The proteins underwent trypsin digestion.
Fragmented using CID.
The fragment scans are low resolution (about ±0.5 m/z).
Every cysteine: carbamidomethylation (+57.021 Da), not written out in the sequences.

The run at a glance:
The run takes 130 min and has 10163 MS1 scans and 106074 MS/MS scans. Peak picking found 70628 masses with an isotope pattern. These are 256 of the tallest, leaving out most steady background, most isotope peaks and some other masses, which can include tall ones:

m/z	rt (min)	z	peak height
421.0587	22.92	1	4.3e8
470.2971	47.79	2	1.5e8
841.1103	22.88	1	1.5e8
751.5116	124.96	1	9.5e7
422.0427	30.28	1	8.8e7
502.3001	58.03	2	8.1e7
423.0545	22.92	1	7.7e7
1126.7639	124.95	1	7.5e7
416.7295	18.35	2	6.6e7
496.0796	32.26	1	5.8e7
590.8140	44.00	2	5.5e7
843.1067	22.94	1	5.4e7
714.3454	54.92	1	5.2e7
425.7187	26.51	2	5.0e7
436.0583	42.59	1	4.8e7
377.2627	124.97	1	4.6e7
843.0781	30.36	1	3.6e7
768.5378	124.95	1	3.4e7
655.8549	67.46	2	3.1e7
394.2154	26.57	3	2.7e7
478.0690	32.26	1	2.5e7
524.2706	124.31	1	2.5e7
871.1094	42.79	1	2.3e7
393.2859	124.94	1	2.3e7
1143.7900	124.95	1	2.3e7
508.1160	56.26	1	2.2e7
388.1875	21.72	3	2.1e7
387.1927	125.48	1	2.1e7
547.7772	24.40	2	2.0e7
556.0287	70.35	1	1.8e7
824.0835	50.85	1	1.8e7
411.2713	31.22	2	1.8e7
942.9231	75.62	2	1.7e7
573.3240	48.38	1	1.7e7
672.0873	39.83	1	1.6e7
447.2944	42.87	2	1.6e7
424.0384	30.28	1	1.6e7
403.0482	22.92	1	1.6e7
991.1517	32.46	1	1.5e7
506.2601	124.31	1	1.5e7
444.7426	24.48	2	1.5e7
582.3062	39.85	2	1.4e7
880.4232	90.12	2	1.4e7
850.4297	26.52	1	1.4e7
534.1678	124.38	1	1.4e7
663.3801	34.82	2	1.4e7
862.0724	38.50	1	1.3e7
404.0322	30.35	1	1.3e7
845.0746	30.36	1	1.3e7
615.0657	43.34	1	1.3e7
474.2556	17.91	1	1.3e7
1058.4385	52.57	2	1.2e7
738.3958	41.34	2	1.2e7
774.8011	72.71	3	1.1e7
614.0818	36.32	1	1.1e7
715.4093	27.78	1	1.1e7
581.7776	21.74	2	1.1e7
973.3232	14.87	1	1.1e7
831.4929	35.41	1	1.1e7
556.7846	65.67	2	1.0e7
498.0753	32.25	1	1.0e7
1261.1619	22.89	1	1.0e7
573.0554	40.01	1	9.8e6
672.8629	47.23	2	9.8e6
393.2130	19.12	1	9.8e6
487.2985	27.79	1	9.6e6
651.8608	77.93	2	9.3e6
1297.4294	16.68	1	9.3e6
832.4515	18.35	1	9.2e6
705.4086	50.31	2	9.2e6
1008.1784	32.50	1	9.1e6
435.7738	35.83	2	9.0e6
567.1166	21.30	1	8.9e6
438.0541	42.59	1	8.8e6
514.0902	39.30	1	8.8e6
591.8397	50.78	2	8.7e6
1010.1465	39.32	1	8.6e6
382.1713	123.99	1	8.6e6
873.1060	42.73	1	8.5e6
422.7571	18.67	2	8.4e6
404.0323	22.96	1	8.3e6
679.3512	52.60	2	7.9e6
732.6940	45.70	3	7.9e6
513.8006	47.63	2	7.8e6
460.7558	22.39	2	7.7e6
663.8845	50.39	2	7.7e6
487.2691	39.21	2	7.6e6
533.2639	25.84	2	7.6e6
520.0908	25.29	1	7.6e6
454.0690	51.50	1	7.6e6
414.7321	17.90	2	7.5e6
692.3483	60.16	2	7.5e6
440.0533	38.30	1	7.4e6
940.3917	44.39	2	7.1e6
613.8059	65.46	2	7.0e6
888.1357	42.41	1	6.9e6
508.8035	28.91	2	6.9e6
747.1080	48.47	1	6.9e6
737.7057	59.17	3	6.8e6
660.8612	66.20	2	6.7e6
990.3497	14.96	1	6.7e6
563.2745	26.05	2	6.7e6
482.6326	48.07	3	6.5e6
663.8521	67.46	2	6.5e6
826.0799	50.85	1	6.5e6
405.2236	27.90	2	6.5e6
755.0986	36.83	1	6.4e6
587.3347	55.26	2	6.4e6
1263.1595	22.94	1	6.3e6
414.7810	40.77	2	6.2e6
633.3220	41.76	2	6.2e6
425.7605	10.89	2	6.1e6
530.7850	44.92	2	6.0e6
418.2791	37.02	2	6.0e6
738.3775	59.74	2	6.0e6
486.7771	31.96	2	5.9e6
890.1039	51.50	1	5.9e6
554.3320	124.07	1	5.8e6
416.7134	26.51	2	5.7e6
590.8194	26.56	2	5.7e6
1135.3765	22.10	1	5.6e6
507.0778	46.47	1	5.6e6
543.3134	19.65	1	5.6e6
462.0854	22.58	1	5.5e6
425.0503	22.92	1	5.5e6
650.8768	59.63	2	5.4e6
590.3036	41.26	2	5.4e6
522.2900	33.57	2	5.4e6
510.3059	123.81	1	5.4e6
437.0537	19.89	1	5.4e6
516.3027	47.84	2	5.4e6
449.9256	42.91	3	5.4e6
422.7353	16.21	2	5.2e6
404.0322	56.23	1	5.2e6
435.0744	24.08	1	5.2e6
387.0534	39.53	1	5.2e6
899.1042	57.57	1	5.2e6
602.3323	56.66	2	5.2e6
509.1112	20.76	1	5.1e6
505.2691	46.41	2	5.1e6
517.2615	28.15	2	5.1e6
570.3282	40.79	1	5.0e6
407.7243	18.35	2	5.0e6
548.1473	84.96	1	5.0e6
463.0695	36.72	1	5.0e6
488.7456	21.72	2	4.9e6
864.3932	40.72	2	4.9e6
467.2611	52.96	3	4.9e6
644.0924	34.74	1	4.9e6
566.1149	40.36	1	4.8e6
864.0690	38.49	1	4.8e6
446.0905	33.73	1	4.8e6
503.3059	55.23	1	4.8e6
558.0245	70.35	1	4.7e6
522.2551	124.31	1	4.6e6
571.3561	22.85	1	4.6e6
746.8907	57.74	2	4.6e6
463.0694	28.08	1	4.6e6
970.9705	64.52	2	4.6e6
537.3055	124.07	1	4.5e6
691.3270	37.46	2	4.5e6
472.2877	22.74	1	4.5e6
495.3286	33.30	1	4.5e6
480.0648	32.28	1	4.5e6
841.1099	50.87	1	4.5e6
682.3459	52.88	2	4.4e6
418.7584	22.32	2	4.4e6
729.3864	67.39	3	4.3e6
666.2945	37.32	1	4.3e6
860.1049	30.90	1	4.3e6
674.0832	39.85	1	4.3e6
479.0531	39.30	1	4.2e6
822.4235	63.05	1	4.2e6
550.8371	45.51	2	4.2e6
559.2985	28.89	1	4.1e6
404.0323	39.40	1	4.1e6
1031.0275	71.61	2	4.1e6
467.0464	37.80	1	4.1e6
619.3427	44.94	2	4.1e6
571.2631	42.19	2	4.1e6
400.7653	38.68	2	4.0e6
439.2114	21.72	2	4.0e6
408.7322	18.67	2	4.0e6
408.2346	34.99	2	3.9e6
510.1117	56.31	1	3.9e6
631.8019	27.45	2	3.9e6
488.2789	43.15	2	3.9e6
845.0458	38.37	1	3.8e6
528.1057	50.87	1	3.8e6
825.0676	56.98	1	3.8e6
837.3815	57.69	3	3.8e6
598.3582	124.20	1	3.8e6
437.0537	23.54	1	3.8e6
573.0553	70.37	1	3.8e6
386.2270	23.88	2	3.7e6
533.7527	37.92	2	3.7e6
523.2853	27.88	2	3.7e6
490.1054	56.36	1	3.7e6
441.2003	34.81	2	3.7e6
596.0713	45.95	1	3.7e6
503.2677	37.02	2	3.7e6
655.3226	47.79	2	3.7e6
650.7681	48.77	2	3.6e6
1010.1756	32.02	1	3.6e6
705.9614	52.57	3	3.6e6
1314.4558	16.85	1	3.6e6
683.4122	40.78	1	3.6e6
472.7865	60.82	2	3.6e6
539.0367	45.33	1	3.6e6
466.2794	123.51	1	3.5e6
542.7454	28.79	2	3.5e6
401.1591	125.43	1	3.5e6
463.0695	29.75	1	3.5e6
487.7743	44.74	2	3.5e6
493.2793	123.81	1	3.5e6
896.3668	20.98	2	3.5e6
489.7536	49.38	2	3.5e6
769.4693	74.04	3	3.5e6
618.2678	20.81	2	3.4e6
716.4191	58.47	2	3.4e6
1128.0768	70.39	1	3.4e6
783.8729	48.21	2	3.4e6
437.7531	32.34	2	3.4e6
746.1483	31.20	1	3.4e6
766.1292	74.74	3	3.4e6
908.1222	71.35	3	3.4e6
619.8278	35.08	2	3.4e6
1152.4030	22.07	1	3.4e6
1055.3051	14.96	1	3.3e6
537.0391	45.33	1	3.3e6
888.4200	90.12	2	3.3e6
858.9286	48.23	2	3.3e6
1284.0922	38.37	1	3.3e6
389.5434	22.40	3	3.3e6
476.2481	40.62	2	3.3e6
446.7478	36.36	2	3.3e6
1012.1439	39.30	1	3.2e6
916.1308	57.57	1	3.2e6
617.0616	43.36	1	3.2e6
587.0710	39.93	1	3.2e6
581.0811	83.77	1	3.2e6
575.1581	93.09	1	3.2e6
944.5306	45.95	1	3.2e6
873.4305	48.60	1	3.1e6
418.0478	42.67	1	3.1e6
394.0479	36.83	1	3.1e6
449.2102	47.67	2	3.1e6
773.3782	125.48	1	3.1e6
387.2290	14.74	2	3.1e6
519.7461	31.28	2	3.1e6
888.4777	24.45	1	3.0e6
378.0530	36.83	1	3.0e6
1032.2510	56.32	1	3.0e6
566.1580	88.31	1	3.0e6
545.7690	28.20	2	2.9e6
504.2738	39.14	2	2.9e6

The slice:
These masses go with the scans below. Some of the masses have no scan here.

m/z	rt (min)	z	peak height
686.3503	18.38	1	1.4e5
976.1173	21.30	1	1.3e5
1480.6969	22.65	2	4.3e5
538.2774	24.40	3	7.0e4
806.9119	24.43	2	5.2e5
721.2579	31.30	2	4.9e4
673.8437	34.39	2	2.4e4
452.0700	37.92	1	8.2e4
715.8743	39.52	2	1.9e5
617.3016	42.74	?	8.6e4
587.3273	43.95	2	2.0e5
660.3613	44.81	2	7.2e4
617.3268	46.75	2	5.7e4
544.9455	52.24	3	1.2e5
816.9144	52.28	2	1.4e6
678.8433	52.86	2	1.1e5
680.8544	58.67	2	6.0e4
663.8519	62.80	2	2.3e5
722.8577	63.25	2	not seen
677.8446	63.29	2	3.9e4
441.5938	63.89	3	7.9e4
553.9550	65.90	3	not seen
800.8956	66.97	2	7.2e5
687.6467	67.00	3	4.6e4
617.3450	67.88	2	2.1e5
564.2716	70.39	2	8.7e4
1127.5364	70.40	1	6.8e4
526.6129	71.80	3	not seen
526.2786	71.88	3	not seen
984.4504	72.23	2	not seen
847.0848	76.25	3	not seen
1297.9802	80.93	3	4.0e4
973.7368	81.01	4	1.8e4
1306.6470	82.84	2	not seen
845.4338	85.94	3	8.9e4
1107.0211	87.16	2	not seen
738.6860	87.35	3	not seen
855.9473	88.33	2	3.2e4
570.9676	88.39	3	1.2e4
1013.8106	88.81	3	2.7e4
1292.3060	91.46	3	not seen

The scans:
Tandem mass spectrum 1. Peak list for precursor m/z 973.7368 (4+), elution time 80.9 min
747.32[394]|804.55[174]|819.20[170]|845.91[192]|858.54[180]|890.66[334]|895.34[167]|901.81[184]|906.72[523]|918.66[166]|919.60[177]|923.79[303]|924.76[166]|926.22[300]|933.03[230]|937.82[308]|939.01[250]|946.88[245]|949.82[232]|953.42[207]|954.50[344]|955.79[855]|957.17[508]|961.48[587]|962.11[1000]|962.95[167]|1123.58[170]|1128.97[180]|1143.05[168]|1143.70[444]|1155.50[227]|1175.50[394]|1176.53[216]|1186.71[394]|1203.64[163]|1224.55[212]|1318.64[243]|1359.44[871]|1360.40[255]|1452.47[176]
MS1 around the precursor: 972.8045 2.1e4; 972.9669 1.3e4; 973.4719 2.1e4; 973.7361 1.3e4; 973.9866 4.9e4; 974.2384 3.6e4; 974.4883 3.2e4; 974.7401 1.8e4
Fragment assignments:
1203.64,y11+
1318.64,y12+
1143.05,y21++
1186.71,y22++
1359.44,y25++
1452.47,y27++
819.20,b9+
890.66,b10+
1175.50,b13+
804.55,b17++
1176.53,b13+ iso1
Likeliest peptide: QAPAPAPSVAVDAPTFSPNPESSNIQDPEVDALAVYVK, tentative

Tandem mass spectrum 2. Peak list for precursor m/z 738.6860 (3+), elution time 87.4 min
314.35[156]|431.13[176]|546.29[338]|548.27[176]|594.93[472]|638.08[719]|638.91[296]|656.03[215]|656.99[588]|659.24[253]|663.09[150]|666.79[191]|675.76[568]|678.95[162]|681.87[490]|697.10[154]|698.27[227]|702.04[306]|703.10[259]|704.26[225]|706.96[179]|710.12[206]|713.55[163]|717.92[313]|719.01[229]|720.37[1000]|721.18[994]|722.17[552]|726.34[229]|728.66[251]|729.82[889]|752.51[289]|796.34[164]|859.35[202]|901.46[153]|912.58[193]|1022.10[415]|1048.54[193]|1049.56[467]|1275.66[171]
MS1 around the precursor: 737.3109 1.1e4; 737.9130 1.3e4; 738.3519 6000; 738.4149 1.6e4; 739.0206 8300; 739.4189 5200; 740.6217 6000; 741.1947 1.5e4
Fragment assignments: -
Likeliest peptide: not identified

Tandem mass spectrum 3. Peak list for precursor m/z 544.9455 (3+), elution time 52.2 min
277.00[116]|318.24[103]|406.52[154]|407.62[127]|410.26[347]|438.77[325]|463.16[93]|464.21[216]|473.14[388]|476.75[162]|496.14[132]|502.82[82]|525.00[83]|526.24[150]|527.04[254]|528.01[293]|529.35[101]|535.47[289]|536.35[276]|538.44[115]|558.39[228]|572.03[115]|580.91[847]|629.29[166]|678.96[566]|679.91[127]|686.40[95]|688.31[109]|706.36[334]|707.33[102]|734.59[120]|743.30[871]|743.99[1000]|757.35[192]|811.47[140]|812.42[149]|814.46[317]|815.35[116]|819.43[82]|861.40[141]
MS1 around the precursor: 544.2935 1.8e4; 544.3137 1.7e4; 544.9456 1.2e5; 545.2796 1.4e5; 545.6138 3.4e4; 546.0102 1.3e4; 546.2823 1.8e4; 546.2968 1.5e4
Fragment assignments:
277.00,y2+
473.14,y4+
629.29,y5+
757.35,y6+
814.46,y7+
464.21,y8++
706.36,b6+
819.43,b7+
410.26,b7++
438.77,b8++
502.82,b9++
580.91,b10++
678.96,b12++
743.30,b13++
688.31,b6-H2O+
572.03,b10-H2O++
707.33,b6+ iso1
815.35,y7+ iso1
Likeliest peptide: YQDISVLGQRPVEE, firm

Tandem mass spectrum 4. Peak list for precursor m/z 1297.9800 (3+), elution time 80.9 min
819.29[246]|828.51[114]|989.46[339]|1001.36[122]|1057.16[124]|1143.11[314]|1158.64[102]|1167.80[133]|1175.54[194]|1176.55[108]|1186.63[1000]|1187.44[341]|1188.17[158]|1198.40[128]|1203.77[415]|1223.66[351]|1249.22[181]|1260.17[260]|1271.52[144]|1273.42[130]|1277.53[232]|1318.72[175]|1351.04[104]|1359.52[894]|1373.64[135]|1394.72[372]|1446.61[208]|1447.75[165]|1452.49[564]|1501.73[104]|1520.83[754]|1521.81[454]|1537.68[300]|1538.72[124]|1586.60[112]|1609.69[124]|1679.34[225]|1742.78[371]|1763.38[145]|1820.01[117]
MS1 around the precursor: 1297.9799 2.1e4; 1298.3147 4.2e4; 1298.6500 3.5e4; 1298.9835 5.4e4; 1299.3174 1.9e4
Fragment assignments:
1203.77,y11+
1318.72,y12+
1446.61,y13+
1143.11,y21++
1186.63,y22++
1260.17,y23++
1359.52,y25++
1394.72,y26++
1452.49,y27++
1501.73,y28++
1537.68,y29++
1586.60,y30++
819.29,b9+
989.46,b11+
1175.54,b13+
1373.64,b15+
1520.83,b16+
1223.66,b25++
1742.78,b35++
1176.55,b13+ iso1
1447.75,y13+ iso1
1521.81,b16+ iso1
Likeliest peptide: QAPAPAPSVAVDAPTFSPNPESSNIQDPEVDALAVYVK, good

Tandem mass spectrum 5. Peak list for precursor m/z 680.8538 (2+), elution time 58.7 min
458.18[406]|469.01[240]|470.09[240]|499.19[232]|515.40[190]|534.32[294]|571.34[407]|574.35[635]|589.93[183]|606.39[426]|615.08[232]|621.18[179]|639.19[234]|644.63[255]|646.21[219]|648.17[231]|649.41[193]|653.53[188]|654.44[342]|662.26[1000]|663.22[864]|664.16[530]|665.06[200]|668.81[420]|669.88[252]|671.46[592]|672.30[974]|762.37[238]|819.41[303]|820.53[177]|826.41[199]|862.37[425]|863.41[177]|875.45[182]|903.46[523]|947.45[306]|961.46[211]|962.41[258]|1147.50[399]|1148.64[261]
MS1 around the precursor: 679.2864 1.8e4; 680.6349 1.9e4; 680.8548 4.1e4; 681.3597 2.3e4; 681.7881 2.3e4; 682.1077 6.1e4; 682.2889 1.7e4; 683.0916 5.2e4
Fragment assignments:
458.18,y4+
571.34,y5+
862.37,y7+
961.46,y8+
1147.50,y9+
574.35,y9++
499.19,b4+
662.26,b5+
903.46,b7+
762.37,a6+
875.45,a7+
671.46,p-H2O++
863.41,y7+ iso1
1148.64,y9+ iso1
Likeliest peptide: NVWVYQIDPAR, firm

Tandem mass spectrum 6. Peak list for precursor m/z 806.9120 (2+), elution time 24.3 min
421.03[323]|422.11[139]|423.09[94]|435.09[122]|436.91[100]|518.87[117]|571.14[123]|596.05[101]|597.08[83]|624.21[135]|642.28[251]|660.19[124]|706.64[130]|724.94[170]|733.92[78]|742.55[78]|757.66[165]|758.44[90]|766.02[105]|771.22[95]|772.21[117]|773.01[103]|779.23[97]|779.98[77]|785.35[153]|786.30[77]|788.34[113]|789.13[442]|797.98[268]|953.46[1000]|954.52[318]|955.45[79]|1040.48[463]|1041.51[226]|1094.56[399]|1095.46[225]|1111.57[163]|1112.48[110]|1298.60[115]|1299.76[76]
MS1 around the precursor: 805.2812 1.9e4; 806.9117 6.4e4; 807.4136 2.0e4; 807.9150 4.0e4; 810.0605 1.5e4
Fragment assignments:
785.35,y9+
953.46,y11+
1040.48,y12+
1111.57,y13+
660.19,b7+
1298.60,b15+
1094.56,y13-NH3+
642.28,b7-H2O+
797.98,p-H2O++
786.30,y9+ iso1
954.52,y11+ iso1
1041.51,y12+ iso1
1095.46,y13-NH3+ iso1
1112.48,y13+ iso1
1299.76,b15+ iso1
Likeliest peptide: VTTEAASPAPASGSAPAK, good

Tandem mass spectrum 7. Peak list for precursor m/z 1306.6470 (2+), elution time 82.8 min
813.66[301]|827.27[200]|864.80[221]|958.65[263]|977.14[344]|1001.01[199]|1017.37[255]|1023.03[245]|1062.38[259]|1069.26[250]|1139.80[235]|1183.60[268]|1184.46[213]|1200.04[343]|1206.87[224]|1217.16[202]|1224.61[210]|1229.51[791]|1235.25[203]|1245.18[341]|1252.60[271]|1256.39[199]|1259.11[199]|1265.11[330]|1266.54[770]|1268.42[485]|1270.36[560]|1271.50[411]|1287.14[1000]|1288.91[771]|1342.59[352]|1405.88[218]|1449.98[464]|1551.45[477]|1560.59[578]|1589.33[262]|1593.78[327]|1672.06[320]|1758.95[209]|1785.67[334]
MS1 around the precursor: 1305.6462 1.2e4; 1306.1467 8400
Fragment assignments: -
Likeliest peptide: none found

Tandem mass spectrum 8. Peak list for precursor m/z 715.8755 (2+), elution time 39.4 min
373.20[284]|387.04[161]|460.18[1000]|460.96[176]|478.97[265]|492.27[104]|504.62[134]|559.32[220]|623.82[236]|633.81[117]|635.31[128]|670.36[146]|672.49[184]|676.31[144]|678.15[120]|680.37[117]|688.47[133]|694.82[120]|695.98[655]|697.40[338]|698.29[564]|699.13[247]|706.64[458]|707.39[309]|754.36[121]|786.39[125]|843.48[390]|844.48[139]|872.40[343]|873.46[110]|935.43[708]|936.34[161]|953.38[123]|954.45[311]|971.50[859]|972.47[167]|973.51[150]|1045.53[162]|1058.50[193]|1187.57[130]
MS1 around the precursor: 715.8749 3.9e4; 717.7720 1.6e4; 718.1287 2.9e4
Fragment assignments:
373.20,y3+
559.32,y5+
672.49,y6+
786.39,y7+
843.48,y8+
971.50,y9+
623.82,y12++
872.40,b9+
1058.50,b11+
953.38,b10-H2O+
460.18,y4+ or b5+
954.45,b10-NH3+ or y9-NH3+
706.64,p-H2O++
844.48,y8+ iso1
873.46,b9+ iso1
972.47,y9+ iso1
Likeliest peptide: LASGMQGNLVSPTR, firm

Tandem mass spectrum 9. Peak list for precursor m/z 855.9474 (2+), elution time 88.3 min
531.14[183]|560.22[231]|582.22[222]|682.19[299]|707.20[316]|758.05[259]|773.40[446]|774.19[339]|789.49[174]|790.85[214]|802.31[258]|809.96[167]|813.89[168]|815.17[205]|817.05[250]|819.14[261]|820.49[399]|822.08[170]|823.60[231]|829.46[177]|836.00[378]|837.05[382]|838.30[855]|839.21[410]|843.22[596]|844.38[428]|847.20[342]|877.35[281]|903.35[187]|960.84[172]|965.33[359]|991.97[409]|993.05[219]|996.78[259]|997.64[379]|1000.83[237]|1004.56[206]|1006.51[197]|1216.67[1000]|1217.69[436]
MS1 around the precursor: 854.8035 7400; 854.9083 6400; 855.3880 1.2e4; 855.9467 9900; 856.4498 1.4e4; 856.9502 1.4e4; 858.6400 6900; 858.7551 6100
Fragment assignments:
560.22,y5+
707.20,y6+
820.49,y7+
877.35,y8+
1006.51,y9+
1216.67,y11+
682.19,y12++
1004.56,b9+
802.31,y7-H2O+
847.20,p-H2O++
1217.69,y11+ iso1
Likeliest peptide: SFLM[+15.9949]PIEGIFSIQGR, firm

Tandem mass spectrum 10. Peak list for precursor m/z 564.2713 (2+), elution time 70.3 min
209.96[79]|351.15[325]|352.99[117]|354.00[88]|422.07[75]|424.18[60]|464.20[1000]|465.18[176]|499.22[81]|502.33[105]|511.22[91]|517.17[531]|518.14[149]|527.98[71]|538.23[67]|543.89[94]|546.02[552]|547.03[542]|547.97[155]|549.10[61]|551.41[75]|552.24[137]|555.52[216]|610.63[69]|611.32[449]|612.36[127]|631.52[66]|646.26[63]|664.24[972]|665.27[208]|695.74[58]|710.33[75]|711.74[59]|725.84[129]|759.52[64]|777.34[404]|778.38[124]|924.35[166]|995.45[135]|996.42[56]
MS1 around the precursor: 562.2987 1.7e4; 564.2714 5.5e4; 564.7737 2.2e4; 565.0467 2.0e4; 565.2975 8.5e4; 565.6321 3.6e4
Fragment assignments:
351.15,y3+
464.20,y4+
611.32,y5+
710.33,y6+
517.17,b5+
664.24,b6+
777.34,b7+
924.35,b8+
995.45,b9+
499.22,b5-H2O+
646.26,b6-H2O+
555.52,p-H2O++
465.18,y4+ iso1
518.14,b5+ iso1
612.36,y5+ iso1
665.27,b6+ iso1
778.38,b7+ iso1
996.42,b9+ iso1
Likeliest peptide: SDSQVFLFAN, firm

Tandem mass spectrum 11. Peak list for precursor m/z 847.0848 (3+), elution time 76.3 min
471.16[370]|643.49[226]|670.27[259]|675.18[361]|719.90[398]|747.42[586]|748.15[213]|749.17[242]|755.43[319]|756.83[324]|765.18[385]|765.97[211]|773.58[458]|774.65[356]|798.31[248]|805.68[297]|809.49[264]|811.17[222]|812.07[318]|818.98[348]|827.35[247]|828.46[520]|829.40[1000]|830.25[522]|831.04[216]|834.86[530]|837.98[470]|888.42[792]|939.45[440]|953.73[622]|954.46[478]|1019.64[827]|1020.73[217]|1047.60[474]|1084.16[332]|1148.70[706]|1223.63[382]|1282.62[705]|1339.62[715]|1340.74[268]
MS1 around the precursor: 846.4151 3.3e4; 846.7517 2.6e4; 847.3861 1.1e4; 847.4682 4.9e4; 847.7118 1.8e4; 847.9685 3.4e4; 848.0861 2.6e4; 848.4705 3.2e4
Fragment assignments:
773.58,y14++
888.42,y16++
954.46,y17++
1019.64,y18++
1084.16,y19++
1148.70,y20++
809.49,y21+++
Likeliest peptide: IEEEMMDN[+0.9840]PSLAPILEQLHATR selected as M+1, speculative; else IEEEMMDNPSLAPILEQLHATR selected as M+2, speculative; else IEEEMMDNPSLAPILEQ[+0.9840]LHATR selected as M+1, speculative
A deamidated peptide is hard to tell from a heavier isotope of the unmodified one.

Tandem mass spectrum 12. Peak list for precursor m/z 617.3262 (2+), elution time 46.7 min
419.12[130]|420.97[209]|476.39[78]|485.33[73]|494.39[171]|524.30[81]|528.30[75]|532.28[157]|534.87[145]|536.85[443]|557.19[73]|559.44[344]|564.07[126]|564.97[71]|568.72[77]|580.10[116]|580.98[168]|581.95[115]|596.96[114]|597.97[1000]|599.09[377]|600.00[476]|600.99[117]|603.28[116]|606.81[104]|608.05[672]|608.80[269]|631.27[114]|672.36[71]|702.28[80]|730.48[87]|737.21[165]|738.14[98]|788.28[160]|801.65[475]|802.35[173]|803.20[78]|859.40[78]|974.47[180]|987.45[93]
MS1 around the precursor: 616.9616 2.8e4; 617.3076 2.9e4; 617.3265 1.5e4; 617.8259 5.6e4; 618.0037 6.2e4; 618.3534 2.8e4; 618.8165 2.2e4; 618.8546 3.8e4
Fragment assignments:
419.12,y3+
532.28,y4+
631.27,y5+
730.48,y6+
859.40,y7+
987.45,y8+
494.39,y8++
603.28,b5+
702.28,b6+
485.33,y8-H2O++
476.39,a4+
608.05,p-H2O++
Likeliest peptide: FVQEVVLEDR, firm

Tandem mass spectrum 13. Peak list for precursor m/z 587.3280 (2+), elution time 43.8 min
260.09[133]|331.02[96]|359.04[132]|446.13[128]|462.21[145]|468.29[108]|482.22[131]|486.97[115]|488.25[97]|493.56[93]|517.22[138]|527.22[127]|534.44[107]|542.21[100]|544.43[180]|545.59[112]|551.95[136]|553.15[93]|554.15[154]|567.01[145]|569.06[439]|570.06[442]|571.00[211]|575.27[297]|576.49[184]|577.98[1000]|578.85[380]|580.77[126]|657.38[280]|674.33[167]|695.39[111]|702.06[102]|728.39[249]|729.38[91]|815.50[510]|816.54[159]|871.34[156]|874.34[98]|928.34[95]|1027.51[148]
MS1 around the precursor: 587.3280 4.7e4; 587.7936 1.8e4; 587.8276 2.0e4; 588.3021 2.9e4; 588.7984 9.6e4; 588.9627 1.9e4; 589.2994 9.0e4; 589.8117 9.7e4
Fragment assignments:
544.43,y5+
657.38,y6+
728.39,y7+
815.50,y8+
260.09,b3+
359.04,b4+
446.13,b5+
517.22,b6+
871.34,b9+
928.34,b10+
1027.51,b11+
577.98,p-H2O++
729.38,y7+ iso1
816.54,y8+ iso1
Likeliest peptide: SGDVSALQIGVK, firm

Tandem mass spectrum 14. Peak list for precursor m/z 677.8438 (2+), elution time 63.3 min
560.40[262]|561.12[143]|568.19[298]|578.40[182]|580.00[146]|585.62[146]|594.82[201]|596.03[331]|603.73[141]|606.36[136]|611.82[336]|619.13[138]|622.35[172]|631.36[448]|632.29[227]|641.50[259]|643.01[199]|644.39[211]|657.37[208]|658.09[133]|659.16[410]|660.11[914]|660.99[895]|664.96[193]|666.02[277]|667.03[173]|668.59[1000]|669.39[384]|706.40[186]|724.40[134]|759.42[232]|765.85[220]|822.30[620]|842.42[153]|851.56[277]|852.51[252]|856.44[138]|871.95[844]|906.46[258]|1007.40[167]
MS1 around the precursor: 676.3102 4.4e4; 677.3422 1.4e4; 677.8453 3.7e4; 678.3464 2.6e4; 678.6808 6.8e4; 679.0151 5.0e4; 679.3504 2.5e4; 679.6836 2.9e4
Fragment assignments:
631.36,y6+
759.42,y7+
906.46,y8+
1007.40,y9+
724.40,b6+
578.40,b5-H2O+
706.40,b6-H2O+
668.59,p-H2O++
632.29,y6+ iso1
Likeliest peptide: FSLTFQPCGLGK, good

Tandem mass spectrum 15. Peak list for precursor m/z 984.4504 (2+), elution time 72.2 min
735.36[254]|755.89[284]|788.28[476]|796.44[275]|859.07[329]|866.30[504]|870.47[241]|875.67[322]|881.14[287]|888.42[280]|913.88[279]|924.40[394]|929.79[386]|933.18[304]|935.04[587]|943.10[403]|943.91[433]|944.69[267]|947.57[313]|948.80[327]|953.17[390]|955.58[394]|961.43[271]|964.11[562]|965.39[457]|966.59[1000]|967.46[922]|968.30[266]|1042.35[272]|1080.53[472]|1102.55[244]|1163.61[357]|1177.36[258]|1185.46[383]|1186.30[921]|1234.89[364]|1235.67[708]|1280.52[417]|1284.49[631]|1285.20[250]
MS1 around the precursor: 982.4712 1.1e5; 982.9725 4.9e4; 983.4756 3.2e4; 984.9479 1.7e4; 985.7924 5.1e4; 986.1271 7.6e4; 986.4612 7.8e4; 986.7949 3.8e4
Fragment assignments:
735.36,y7+
866.30,y8+
1080.53,y10+
1280.52,y12+
888.42,b9+
1102.55,b11+
870.47,b9-H2O+
Likeliest peptide: ALVDSAMAEVDMAEDATTK, good

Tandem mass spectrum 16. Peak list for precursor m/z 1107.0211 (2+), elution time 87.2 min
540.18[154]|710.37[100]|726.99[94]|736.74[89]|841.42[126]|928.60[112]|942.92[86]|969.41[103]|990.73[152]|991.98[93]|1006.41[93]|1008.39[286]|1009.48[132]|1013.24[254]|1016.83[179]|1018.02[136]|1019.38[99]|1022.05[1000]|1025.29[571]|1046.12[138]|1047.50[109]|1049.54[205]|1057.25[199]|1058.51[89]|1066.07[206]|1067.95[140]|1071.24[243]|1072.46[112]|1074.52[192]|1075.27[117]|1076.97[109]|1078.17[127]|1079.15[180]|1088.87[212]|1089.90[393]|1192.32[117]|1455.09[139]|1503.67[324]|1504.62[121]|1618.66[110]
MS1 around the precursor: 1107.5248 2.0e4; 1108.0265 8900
Fragment assignments:
1025.29,y9+
1503.67,y13+
1618.66,y14+
1022.05,y18++
710.37,b7+
1504.62,y13+ iso1
Likeliest peptide: AVPDVLDPAFYGFSESDLDR, good

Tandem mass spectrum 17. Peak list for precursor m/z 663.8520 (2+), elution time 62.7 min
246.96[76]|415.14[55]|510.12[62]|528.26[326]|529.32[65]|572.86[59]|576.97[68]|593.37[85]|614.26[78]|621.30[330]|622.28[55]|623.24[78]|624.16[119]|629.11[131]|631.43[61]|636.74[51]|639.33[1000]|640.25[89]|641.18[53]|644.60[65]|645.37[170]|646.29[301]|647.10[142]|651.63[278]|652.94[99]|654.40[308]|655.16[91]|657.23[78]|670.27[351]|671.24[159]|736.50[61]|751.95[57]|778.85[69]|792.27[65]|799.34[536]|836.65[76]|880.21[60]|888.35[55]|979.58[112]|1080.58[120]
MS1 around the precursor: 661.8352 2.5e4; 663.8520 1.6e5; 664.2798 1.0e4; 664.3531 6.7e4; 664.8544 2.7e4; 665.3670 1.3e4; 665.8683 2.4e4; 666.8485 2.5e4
Fragment assignments:
246.96,y2+
670.27,y6+
799.34,y7+
415.14,b4+
528.26,b5+
657.23,b6+
979.58,b9+
1080.58,b10+
639.33,b6-H2O+
736.50,b7-H2O+
654.40,p-H2O++
529.32,b5+ iso1
640.25,b6-H2O+ iso1
671.24,y6+ iso1
Likeliest peptide: VTTIIEPPQTPM, firm

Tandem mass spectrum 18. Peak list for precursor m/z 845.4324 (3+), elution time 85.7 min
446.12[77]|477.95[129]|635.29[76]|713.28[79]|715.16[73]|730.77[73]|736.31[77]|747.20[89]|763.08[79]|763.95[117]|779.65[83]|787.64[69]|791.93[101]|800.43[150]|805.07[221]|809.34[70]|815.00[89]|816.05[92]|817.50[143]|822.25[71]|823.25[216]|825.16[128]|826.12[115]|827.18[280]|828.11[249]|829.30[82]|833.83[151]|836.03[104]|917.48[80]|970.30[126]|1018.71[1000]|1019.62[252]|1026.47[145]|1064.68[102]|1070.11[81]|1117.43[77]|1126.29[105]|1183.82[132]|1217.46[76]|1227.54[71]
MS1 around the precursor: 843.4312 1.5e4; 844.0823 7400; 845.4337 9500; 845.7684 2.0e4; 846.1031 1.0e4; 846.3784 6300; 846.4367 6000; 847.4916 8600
Fragment assignments:
446.12,y4+
1026.47,y9+
736.31,y13++
970.30,y19++
1018.71,y20++
713.28,y21+++
1126.29,y22++
1183.82,y23++
1064.68,b12+
823.25,b17++
Likeliest peptide: APDNTPAGGGLLFVVVHEAQDLEGK, good

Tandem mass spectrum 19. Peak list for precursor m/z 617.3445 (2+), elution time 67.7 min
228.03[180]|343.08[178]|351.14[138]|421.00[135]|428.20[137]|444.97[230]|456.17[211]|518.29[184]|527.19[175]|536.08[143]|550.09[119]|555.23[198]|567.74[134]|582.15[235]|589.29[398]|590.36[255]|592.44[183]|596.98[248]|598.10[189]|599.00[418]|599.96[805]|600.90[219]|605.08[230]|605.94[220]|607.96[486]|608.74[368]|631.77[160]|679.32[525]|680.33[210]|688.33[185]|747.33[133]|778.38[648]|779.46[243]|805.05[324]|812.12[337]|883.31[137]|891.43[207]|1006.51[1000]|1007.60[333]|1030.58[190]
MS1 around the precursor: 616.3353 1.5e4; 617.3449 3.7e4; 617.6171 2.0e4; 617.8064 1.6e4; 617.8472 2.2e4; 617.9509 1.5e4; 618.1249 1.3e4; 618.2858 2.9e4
Fragment assignments:
351.14,y3+
592.44,y5+
679.32,y6+
778.38,y7+
891.43,y8+
1006.51,y9+
567.74,y10++
228.03,b2+
343.08,b3+
456.17,b4+
555.23,b5+
883.31,b8+
1030.58,b9+
428.20,a4+
607.96,p-H2O++
680.33,y6+ iso1
779.46,y7+ iso1
1007.60,y9+ iso1
Likeliest peptide: VQDIVSQIFGK, firm

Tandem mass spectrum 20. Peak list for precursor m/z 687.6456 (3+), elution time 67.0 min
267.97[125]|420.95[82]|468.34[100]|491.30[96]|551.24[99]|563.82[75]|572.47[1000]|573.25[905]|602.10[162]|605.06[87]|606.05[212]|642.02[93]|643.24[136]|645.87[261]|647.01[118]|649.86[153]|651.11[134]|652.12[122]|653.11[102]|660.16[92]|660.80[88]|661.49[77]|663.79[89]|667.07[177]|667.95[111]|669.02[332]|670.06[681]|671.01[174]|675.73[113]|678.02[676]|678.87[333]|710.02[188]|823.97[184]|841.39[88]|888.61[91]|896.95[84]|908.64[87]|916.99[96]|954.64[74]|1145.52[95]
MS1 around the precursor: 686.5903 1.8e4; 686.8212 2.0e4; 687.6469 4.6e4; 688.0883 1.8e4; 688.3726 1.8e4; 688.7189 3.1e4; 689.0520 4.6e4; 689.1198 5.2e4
Fragment assignments:
645.87,y12++
710.02,y13++
823.97,y15++
888.61,y16++
916.99,y17++
643.24,b6+
678.02,b12++
267.97,b3-H2O+ or y5++
491.30,y9++ or b9++
908.64,b17++ or y17-NH3++
Likeliest peptide: [+42.0106]-ADGEDIQPLVCDNGTGMVK, speculative

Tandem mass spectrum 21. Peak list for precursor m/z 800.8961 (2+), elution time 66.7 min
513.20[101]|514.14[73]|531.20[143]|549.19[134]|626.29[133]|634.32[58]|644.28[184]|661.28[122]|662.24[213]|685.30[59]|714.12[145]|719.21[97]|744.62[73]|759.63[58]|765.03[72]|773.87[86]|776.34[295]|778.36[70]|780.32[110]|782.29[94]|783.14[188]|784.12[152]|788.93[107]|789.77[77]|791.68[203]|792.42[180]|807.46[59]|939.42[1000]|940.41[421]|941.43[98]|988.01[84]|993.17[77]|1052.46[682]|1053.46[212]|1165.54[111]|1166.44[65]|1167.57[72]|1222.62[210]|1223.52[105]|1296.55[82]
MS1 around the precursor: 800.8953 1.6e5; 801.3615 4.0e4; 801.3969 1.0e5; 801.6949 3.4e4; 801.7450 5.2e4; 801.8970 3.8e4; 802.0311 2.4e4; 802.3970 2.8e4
Fragment assignments:
661.28,y6+
776.34,y7+
939.42,y8+
1052.46,y9+
1165.54,y10+
1222.62,y11+
685.30,y12++
549.19,b6+
662.24,b7+
1167.57,b11+
1296.55,b12+
531.20,b6-H2O+
807.46,b8-H2O+
634.32,a7+
644.28,b7-H2O+ or y6-NH3+
791.68,p-H2O++
1053.46,y9+ iso1
1166.44,y10+ iso1
1223.52,y11+ iso1
Likeliest peptide: SSGFGLIYDNLESAK, firm

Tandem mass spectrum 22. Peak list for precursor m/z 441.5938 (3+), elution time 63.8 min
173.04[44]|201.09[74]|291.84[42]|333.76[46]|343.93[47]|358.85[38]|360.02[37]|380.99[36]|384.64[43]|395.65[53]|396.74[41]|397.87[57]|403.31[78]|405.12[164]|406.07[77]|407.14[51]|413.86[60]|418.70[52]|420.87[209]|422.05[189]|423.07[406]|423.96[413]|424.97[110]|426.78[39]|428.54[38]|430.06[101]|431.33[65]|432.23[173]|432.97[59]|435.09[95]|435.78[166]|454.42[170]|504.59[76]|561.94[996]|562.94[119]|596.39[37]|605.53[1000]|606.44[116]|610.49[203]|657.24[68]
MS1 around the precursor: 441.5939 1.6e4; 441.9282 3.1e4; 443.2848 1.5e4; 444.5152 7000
Fragment assignments:
454.42,y4+
333.76,y6++
561.94,y10++
605.53,y11++
201.09,b2+
657.24,b6+
435.09,b8++
173.04,a2+
Likeliest peptide: LSDVLELVGIHK, firm

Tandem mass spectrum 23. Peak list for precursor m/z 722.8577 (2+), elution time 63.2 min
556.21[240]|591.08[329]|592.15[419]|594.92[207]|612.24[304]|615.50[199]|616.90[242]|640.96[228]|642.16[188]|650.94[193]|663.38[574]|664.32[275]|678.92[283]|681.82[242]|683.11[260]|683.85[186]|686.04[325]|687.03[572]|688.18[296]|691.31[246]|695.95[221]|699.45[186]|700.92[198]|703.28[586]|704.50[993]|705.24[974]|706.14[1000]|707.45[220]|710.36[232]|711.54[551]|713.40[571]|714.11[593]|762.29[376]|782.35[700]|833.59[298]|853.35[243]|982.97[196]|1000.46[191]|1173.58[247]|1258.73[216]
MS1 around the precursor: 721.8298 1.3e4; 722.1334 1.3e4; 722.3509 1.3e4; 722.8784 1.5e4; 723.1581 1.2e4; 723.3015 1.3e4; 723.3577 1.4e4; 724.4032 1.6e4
Fragment assignments:
592.15,y6+
663.38,y7+
762.29,y8+
833.59,y9+
612.24,b6+
683.11,b7+
782.35,b8+
853.35,b9+
1000.46,b10+
714.11,p-H2O++
664.32,y7+ iso1
Likeliest peptide: GVNPDEAVAFGAAVQ, speculative

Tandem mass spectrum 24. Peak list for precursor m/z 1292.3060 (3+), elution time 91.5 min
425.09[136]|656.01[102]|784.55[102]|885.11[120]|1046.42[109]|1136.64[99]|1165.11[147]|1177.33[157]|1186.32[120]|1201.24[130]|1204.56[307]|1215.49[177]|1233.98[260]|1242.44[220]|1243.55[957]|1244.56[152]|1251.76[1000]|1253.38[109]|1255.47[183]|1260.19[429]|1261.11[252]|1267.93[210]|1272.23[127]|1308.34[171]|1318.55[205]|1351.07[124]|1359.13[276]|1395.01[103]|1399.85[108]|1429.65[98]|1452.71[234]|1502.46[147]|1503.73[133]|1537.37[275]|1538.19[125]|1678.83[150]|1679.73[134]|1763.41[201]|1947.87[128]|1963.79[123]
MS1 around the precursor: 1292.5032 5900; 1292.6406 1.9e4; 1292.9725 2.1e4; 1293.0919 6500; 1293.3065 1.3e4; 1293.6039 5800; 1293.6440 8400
Compared with scan 4, the neutral mass is about 17.02 Da lighter. Recurring here: that scan's y12+, y23++, y25++, y26++ and y29++. Moved by the same mass, divided by the ion's charge: that scan's b16+ to 1503.73, b25++ to 1215.49.
Fragment assignments:
1318.55,y12+
1260.19,y23++
1359.13,y25++
1395.01,y26++
1537.37,y29++
1678.83,y32++
1255.47,b14+
1503.73,b16+
1215.49,b25++
1429.65,y13-NH3+
Likeliest peptide: [-17.0265]-QAPAPAPSVAVDAPTFSPNPESSNIQDPEVDALAVYVK, tentative

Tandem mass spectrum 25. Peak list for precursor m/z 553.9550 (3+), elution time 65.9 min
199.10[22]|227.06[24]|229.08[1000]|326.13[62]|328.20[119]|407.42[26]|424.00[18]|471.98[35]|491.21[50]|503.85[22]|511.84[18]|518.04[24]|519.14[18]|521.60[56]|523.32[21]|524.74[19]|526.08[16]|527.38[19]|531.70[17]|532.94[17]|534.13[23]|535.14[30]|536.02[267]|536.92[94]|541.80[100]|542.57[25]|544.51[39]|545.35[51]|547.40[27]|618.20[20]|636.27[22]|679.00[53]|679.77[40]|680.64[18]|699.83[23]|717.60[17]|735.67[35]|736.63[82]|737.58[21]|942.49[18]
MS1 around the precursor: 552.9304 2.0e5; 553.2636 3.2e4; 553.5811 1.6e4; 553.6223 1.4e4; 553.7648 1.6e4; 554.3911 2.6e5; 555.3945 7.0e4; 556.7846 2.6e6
Fragment assignments:
618.20,y5+
229.08,b4++
407.42,b7++
942.49,b8+
471.98,b8++
699.83,b12++
536.02,y9-H2O++
Likeliest peptide: QLLTDLEEVEEVNK selected as M+1, fair

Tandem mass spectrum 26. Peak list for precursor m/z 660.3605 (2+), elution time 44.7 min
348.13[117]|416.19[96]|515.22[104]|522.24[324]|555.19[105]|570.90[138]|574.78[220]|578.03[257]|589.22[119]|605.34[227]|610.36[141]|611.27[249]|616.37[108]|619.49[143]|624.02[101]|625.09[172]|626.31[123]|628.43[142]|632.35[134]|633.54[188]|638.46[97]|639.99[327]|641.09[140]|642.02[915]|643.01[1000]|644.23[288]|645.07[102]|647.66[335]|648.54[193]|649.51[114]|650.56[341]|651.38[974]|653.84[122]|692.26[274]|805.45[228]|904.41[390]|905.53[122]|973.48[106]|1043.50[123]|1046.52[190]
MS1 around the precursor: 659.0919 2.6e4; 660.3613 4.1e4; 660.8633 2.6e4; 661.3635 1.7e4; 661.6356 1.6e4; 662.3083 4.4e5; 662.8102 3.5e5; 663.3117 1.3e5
Fragment assignments:
348.13,y4+
605.34,y7+
692.26,y8+
805.45,y9+
904.41,y10+
416.19,b4+
515.22,b5+
628.43,b6+
610.36,b6-H2O+
611.27,b6-NH3+
651.38,p-H2O++
905.53,y10+ iso1
Likeliest peptide: SNTIVLSGLSGSGK, good

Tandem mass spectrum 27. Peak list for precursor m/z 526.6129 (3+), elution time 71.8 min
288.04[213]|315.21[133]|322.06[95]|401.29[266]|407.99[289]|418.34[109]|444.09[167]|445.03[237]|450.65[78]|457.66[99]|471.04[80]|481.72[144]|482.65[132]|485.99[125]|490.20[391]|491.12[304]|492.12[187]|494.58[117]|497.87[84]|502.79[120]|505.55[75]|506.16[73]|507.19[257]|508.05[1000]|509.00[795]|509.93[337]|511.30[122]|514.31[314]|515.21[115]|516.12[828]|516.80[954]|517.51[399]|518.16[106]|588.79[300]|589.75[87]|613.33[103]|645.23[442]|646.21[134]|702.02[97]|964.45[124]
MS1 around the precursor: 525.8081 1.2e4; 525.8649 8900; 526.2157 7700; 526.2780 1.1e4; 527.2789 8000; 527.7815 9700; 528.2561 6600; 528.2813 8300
Fragment assignments:
288.04,y2+
401.29,y3+
514.31,y4+
613.33,y5+
507.19,y9++
418.34,b8++
964.45,b9+
588.79,b11++
645.23,b12++
702.02,b13++
515.21,y4+ iso1
Likeliest peptide: VAYDDGDVEVLLLR selected as M+1, good

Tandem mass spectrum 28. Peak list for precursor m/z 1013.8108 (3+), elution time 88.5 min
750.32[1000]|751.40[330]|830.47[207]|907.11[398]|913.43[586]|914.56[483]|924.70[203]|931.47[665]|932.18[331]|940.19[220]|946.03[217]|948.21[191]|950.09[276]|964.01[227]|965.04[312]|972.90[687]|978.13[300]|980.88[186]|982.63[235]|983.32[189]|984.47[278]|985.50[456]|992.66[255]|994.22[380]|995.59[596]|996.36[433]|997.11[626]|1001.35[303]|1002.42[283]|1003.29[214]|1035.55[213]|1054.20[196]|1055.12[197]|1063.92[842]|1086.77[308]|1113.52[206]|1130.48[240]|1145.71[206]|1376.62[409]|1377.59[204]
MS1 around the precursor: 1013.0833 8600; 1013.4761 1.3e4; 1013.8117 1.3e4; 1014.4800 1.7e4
Fragment assignments:
750.32,y6+
913.43,y7+
984.47,y8+
1113.52,y9+
1001.35,b10+
1130.48,b11+
907.11,b17++
1063.92,b20++
946.03,y16-H2O++
1376.62,b13+ or y24++
751.40,y6+ iso1
Likeliest peptide: TGEVLTDEGVEFVSEYGIEAYPFTTER selected as M+1, good

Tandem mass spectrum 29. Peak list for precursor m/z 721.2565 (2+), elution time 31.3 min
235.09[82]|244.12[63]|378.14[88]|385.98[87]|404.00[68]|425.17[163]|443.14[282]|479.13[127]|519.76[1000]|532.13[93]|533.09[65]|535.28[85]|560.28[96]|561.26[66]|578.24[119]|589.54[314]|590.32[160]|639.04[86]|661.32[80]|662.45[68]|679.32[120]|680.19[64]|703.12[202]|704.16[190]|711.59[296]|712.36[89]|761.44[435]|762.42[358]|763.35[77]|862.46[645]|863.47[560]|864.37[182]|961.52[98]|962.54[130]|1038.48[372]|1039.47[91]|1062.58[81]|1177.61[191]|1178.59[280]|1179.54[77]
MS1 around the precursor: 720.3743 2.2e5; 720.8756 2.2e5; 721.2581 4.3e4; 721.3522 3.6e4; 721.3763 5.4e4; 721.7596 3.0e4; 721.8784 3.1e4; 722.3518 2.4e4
Fragment assignments: -
Likeliest peptide: unidentified

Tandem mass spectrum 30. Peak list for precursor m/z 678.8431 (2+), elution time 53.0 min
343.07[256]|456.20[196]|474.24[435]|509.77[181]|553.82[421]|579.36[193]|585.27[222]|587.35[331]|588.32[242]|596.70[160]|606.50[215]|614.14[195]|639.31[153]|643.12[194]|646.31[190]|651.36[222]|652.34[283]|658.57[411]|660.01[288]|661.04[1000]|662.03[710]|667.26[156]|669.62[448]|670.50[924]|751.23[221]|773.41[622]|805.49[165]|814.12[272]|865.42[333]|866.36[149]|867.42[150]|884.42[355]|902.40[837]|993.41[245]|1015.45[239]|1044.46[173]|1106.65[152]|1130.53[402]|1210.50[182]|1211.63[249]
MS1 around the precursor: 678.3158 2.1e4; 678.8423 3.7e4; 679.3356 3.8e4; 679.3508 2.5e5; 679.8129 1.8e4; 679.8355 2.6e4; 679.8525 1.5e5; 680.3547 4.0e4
Fragment assignments:
865.42,y7+
993.41,y8+
1106.65,y9+
553.82,y9++
606.50,b5+
884.42,b7+
1210.50,b10+
456.20,y4-NH3+
474.24,b4-H2O+
867.42,b7-NH3+
751.23,y6+ or b6-H2O+
669.62,p-H2O++
Likeliest peptide: SYLQNYDNLVK, firm

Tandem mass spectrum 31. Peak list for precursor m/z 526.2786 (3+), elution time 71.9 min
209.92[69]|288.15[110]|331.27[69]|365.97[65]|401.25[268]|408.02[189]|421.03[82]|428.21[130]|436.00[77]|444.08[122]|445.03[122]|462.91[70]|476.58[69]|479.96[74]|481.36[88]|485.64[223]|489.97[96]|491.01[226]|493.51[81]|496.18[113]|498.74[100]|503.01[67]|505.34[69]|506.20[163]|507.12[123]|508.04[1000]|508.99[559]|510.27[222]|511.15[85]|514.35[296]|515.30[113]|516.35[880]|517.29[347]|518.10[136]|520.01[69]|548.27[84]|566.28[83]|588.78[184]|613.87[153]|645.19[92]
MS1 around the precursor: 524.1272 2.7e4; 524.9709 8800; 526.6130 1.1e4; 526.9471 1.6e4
Fragment assignments:
288.15,y2+
401.25,y3+
514.35,y4+
588.78,b11++
515.30,y4+ iso1
Likeliest peptide: VAYDDGDVEVLLLR, good

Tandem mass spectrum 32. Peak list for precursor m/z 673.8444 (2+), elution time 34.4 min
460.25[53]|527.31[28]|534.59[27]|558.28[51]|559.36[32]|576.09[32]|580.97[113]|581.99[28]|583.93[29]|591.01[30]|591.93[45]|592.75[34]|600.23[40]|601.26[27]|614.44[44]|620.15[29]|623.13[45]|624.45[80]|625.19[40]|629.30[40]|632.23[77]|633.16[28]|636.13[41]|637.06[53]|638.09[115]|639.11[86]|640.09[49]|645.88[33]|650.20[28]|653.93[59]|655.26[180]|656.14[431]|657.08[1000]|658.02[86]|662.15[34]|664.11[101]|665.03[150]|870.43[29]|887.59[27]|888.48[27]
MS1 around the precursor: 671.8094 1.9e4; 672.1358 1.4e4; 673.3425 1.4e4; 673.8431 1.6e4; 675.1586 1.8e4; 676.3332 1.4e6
Fragment assignments:
460.25,y4+
887.59,y8+
870.43,y8-NH3+
664.11,p-H2O++
Likeliest peptide: VMNNQEAVDVVK selected as M+1, tentative

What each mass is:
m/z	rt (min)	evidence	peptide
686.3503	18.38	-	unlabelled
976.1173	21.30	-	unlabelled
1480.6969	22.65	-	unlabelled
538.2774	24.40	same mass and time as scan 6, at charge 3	VTTEAASPAPASGSAPAK
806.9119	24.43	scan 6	VTTEAASPAPASGSAPAK
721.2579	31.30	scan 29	unlabelled
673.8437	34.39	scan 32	VMNNQEAVDVVK selected as M+1 (uncertain)
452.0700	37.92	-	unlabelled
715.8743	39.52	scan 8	LASGMQGNLVSPTR
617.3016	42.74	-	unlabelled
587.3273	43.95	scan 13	SGDVSALQIGVK
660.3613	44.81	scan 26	SNTIVLSGLSGSGK
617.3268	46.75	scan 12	FVQEVVLEDR
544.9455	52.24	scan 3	YQDISVLGQRPVEE
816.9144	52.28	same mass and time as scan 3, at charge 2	YQDISVLGQRPVEE
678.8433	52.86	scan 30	SYLQNYDNLVK
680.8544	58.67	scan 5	NVWVYQIDPAR
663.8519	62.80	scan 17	VTTIIEPPQTPM
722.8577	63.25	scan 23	GVNPDEAVAFGAAVQ (only a guess)
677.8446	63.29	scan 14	FSLTFQPCGLGK
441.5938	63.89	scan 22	LSDVLELVGIHK
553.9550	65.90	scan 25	QLLTDLEEVEEVNK selected as M+1 (uncertain)
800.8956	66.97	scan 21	SSGFGLIYDNLESAK
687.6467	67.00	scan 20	[+42.0106]-ADGEDIQPLVCDNGTGMVK (only a guess)
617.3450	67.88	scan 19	VQDIVSQIFGK
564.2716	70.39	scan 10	SDSQVFLFAN
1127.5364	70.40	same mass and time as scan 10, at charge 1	SDSQVFLFAN
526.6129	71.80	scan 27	VAYDDGDVEVLLLR selected as M+1
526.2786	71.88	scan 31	VAYDDGDVEVLLLR
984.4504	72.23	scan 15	ALVDSAMAEVDMAEDATTK
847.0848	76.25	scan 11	IEEEMMDN[+0.9840]PSLAPILEQLHATR selected as M+1 (only a guess)
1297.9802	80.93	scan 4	QAPAPAPSVAVDAPTFSPNPESSNIQDPEVDALAVYVK
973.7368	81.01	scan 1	QAPAPAPSVAVDAPTFSPNPESSNIQDPEVDALAVYVK (uncertain)
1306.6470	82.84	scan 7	unlabelled
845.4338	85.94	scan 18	APDNTPAGGGLLFVVVHEAQDLEGK
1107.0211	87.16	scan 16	AVPDVLDPAFYGFSESDLDR
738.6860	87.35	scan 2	unlabelled
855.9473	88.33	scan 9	SFLM[+15.9949]PIEGIFSIQGR
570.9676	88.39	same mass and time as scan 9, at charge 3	SFLM[+15.9949]PIEGIFSIQGR
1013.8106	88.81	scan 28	TGEVLTDEGVEFVSEYGIEAYPFTTER selected as M+1
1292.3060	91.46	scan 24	[-17.0265]-QAPAPAPSVAVDAPTFSPNPESSNIQDPEVDALAVYVK (uncertain)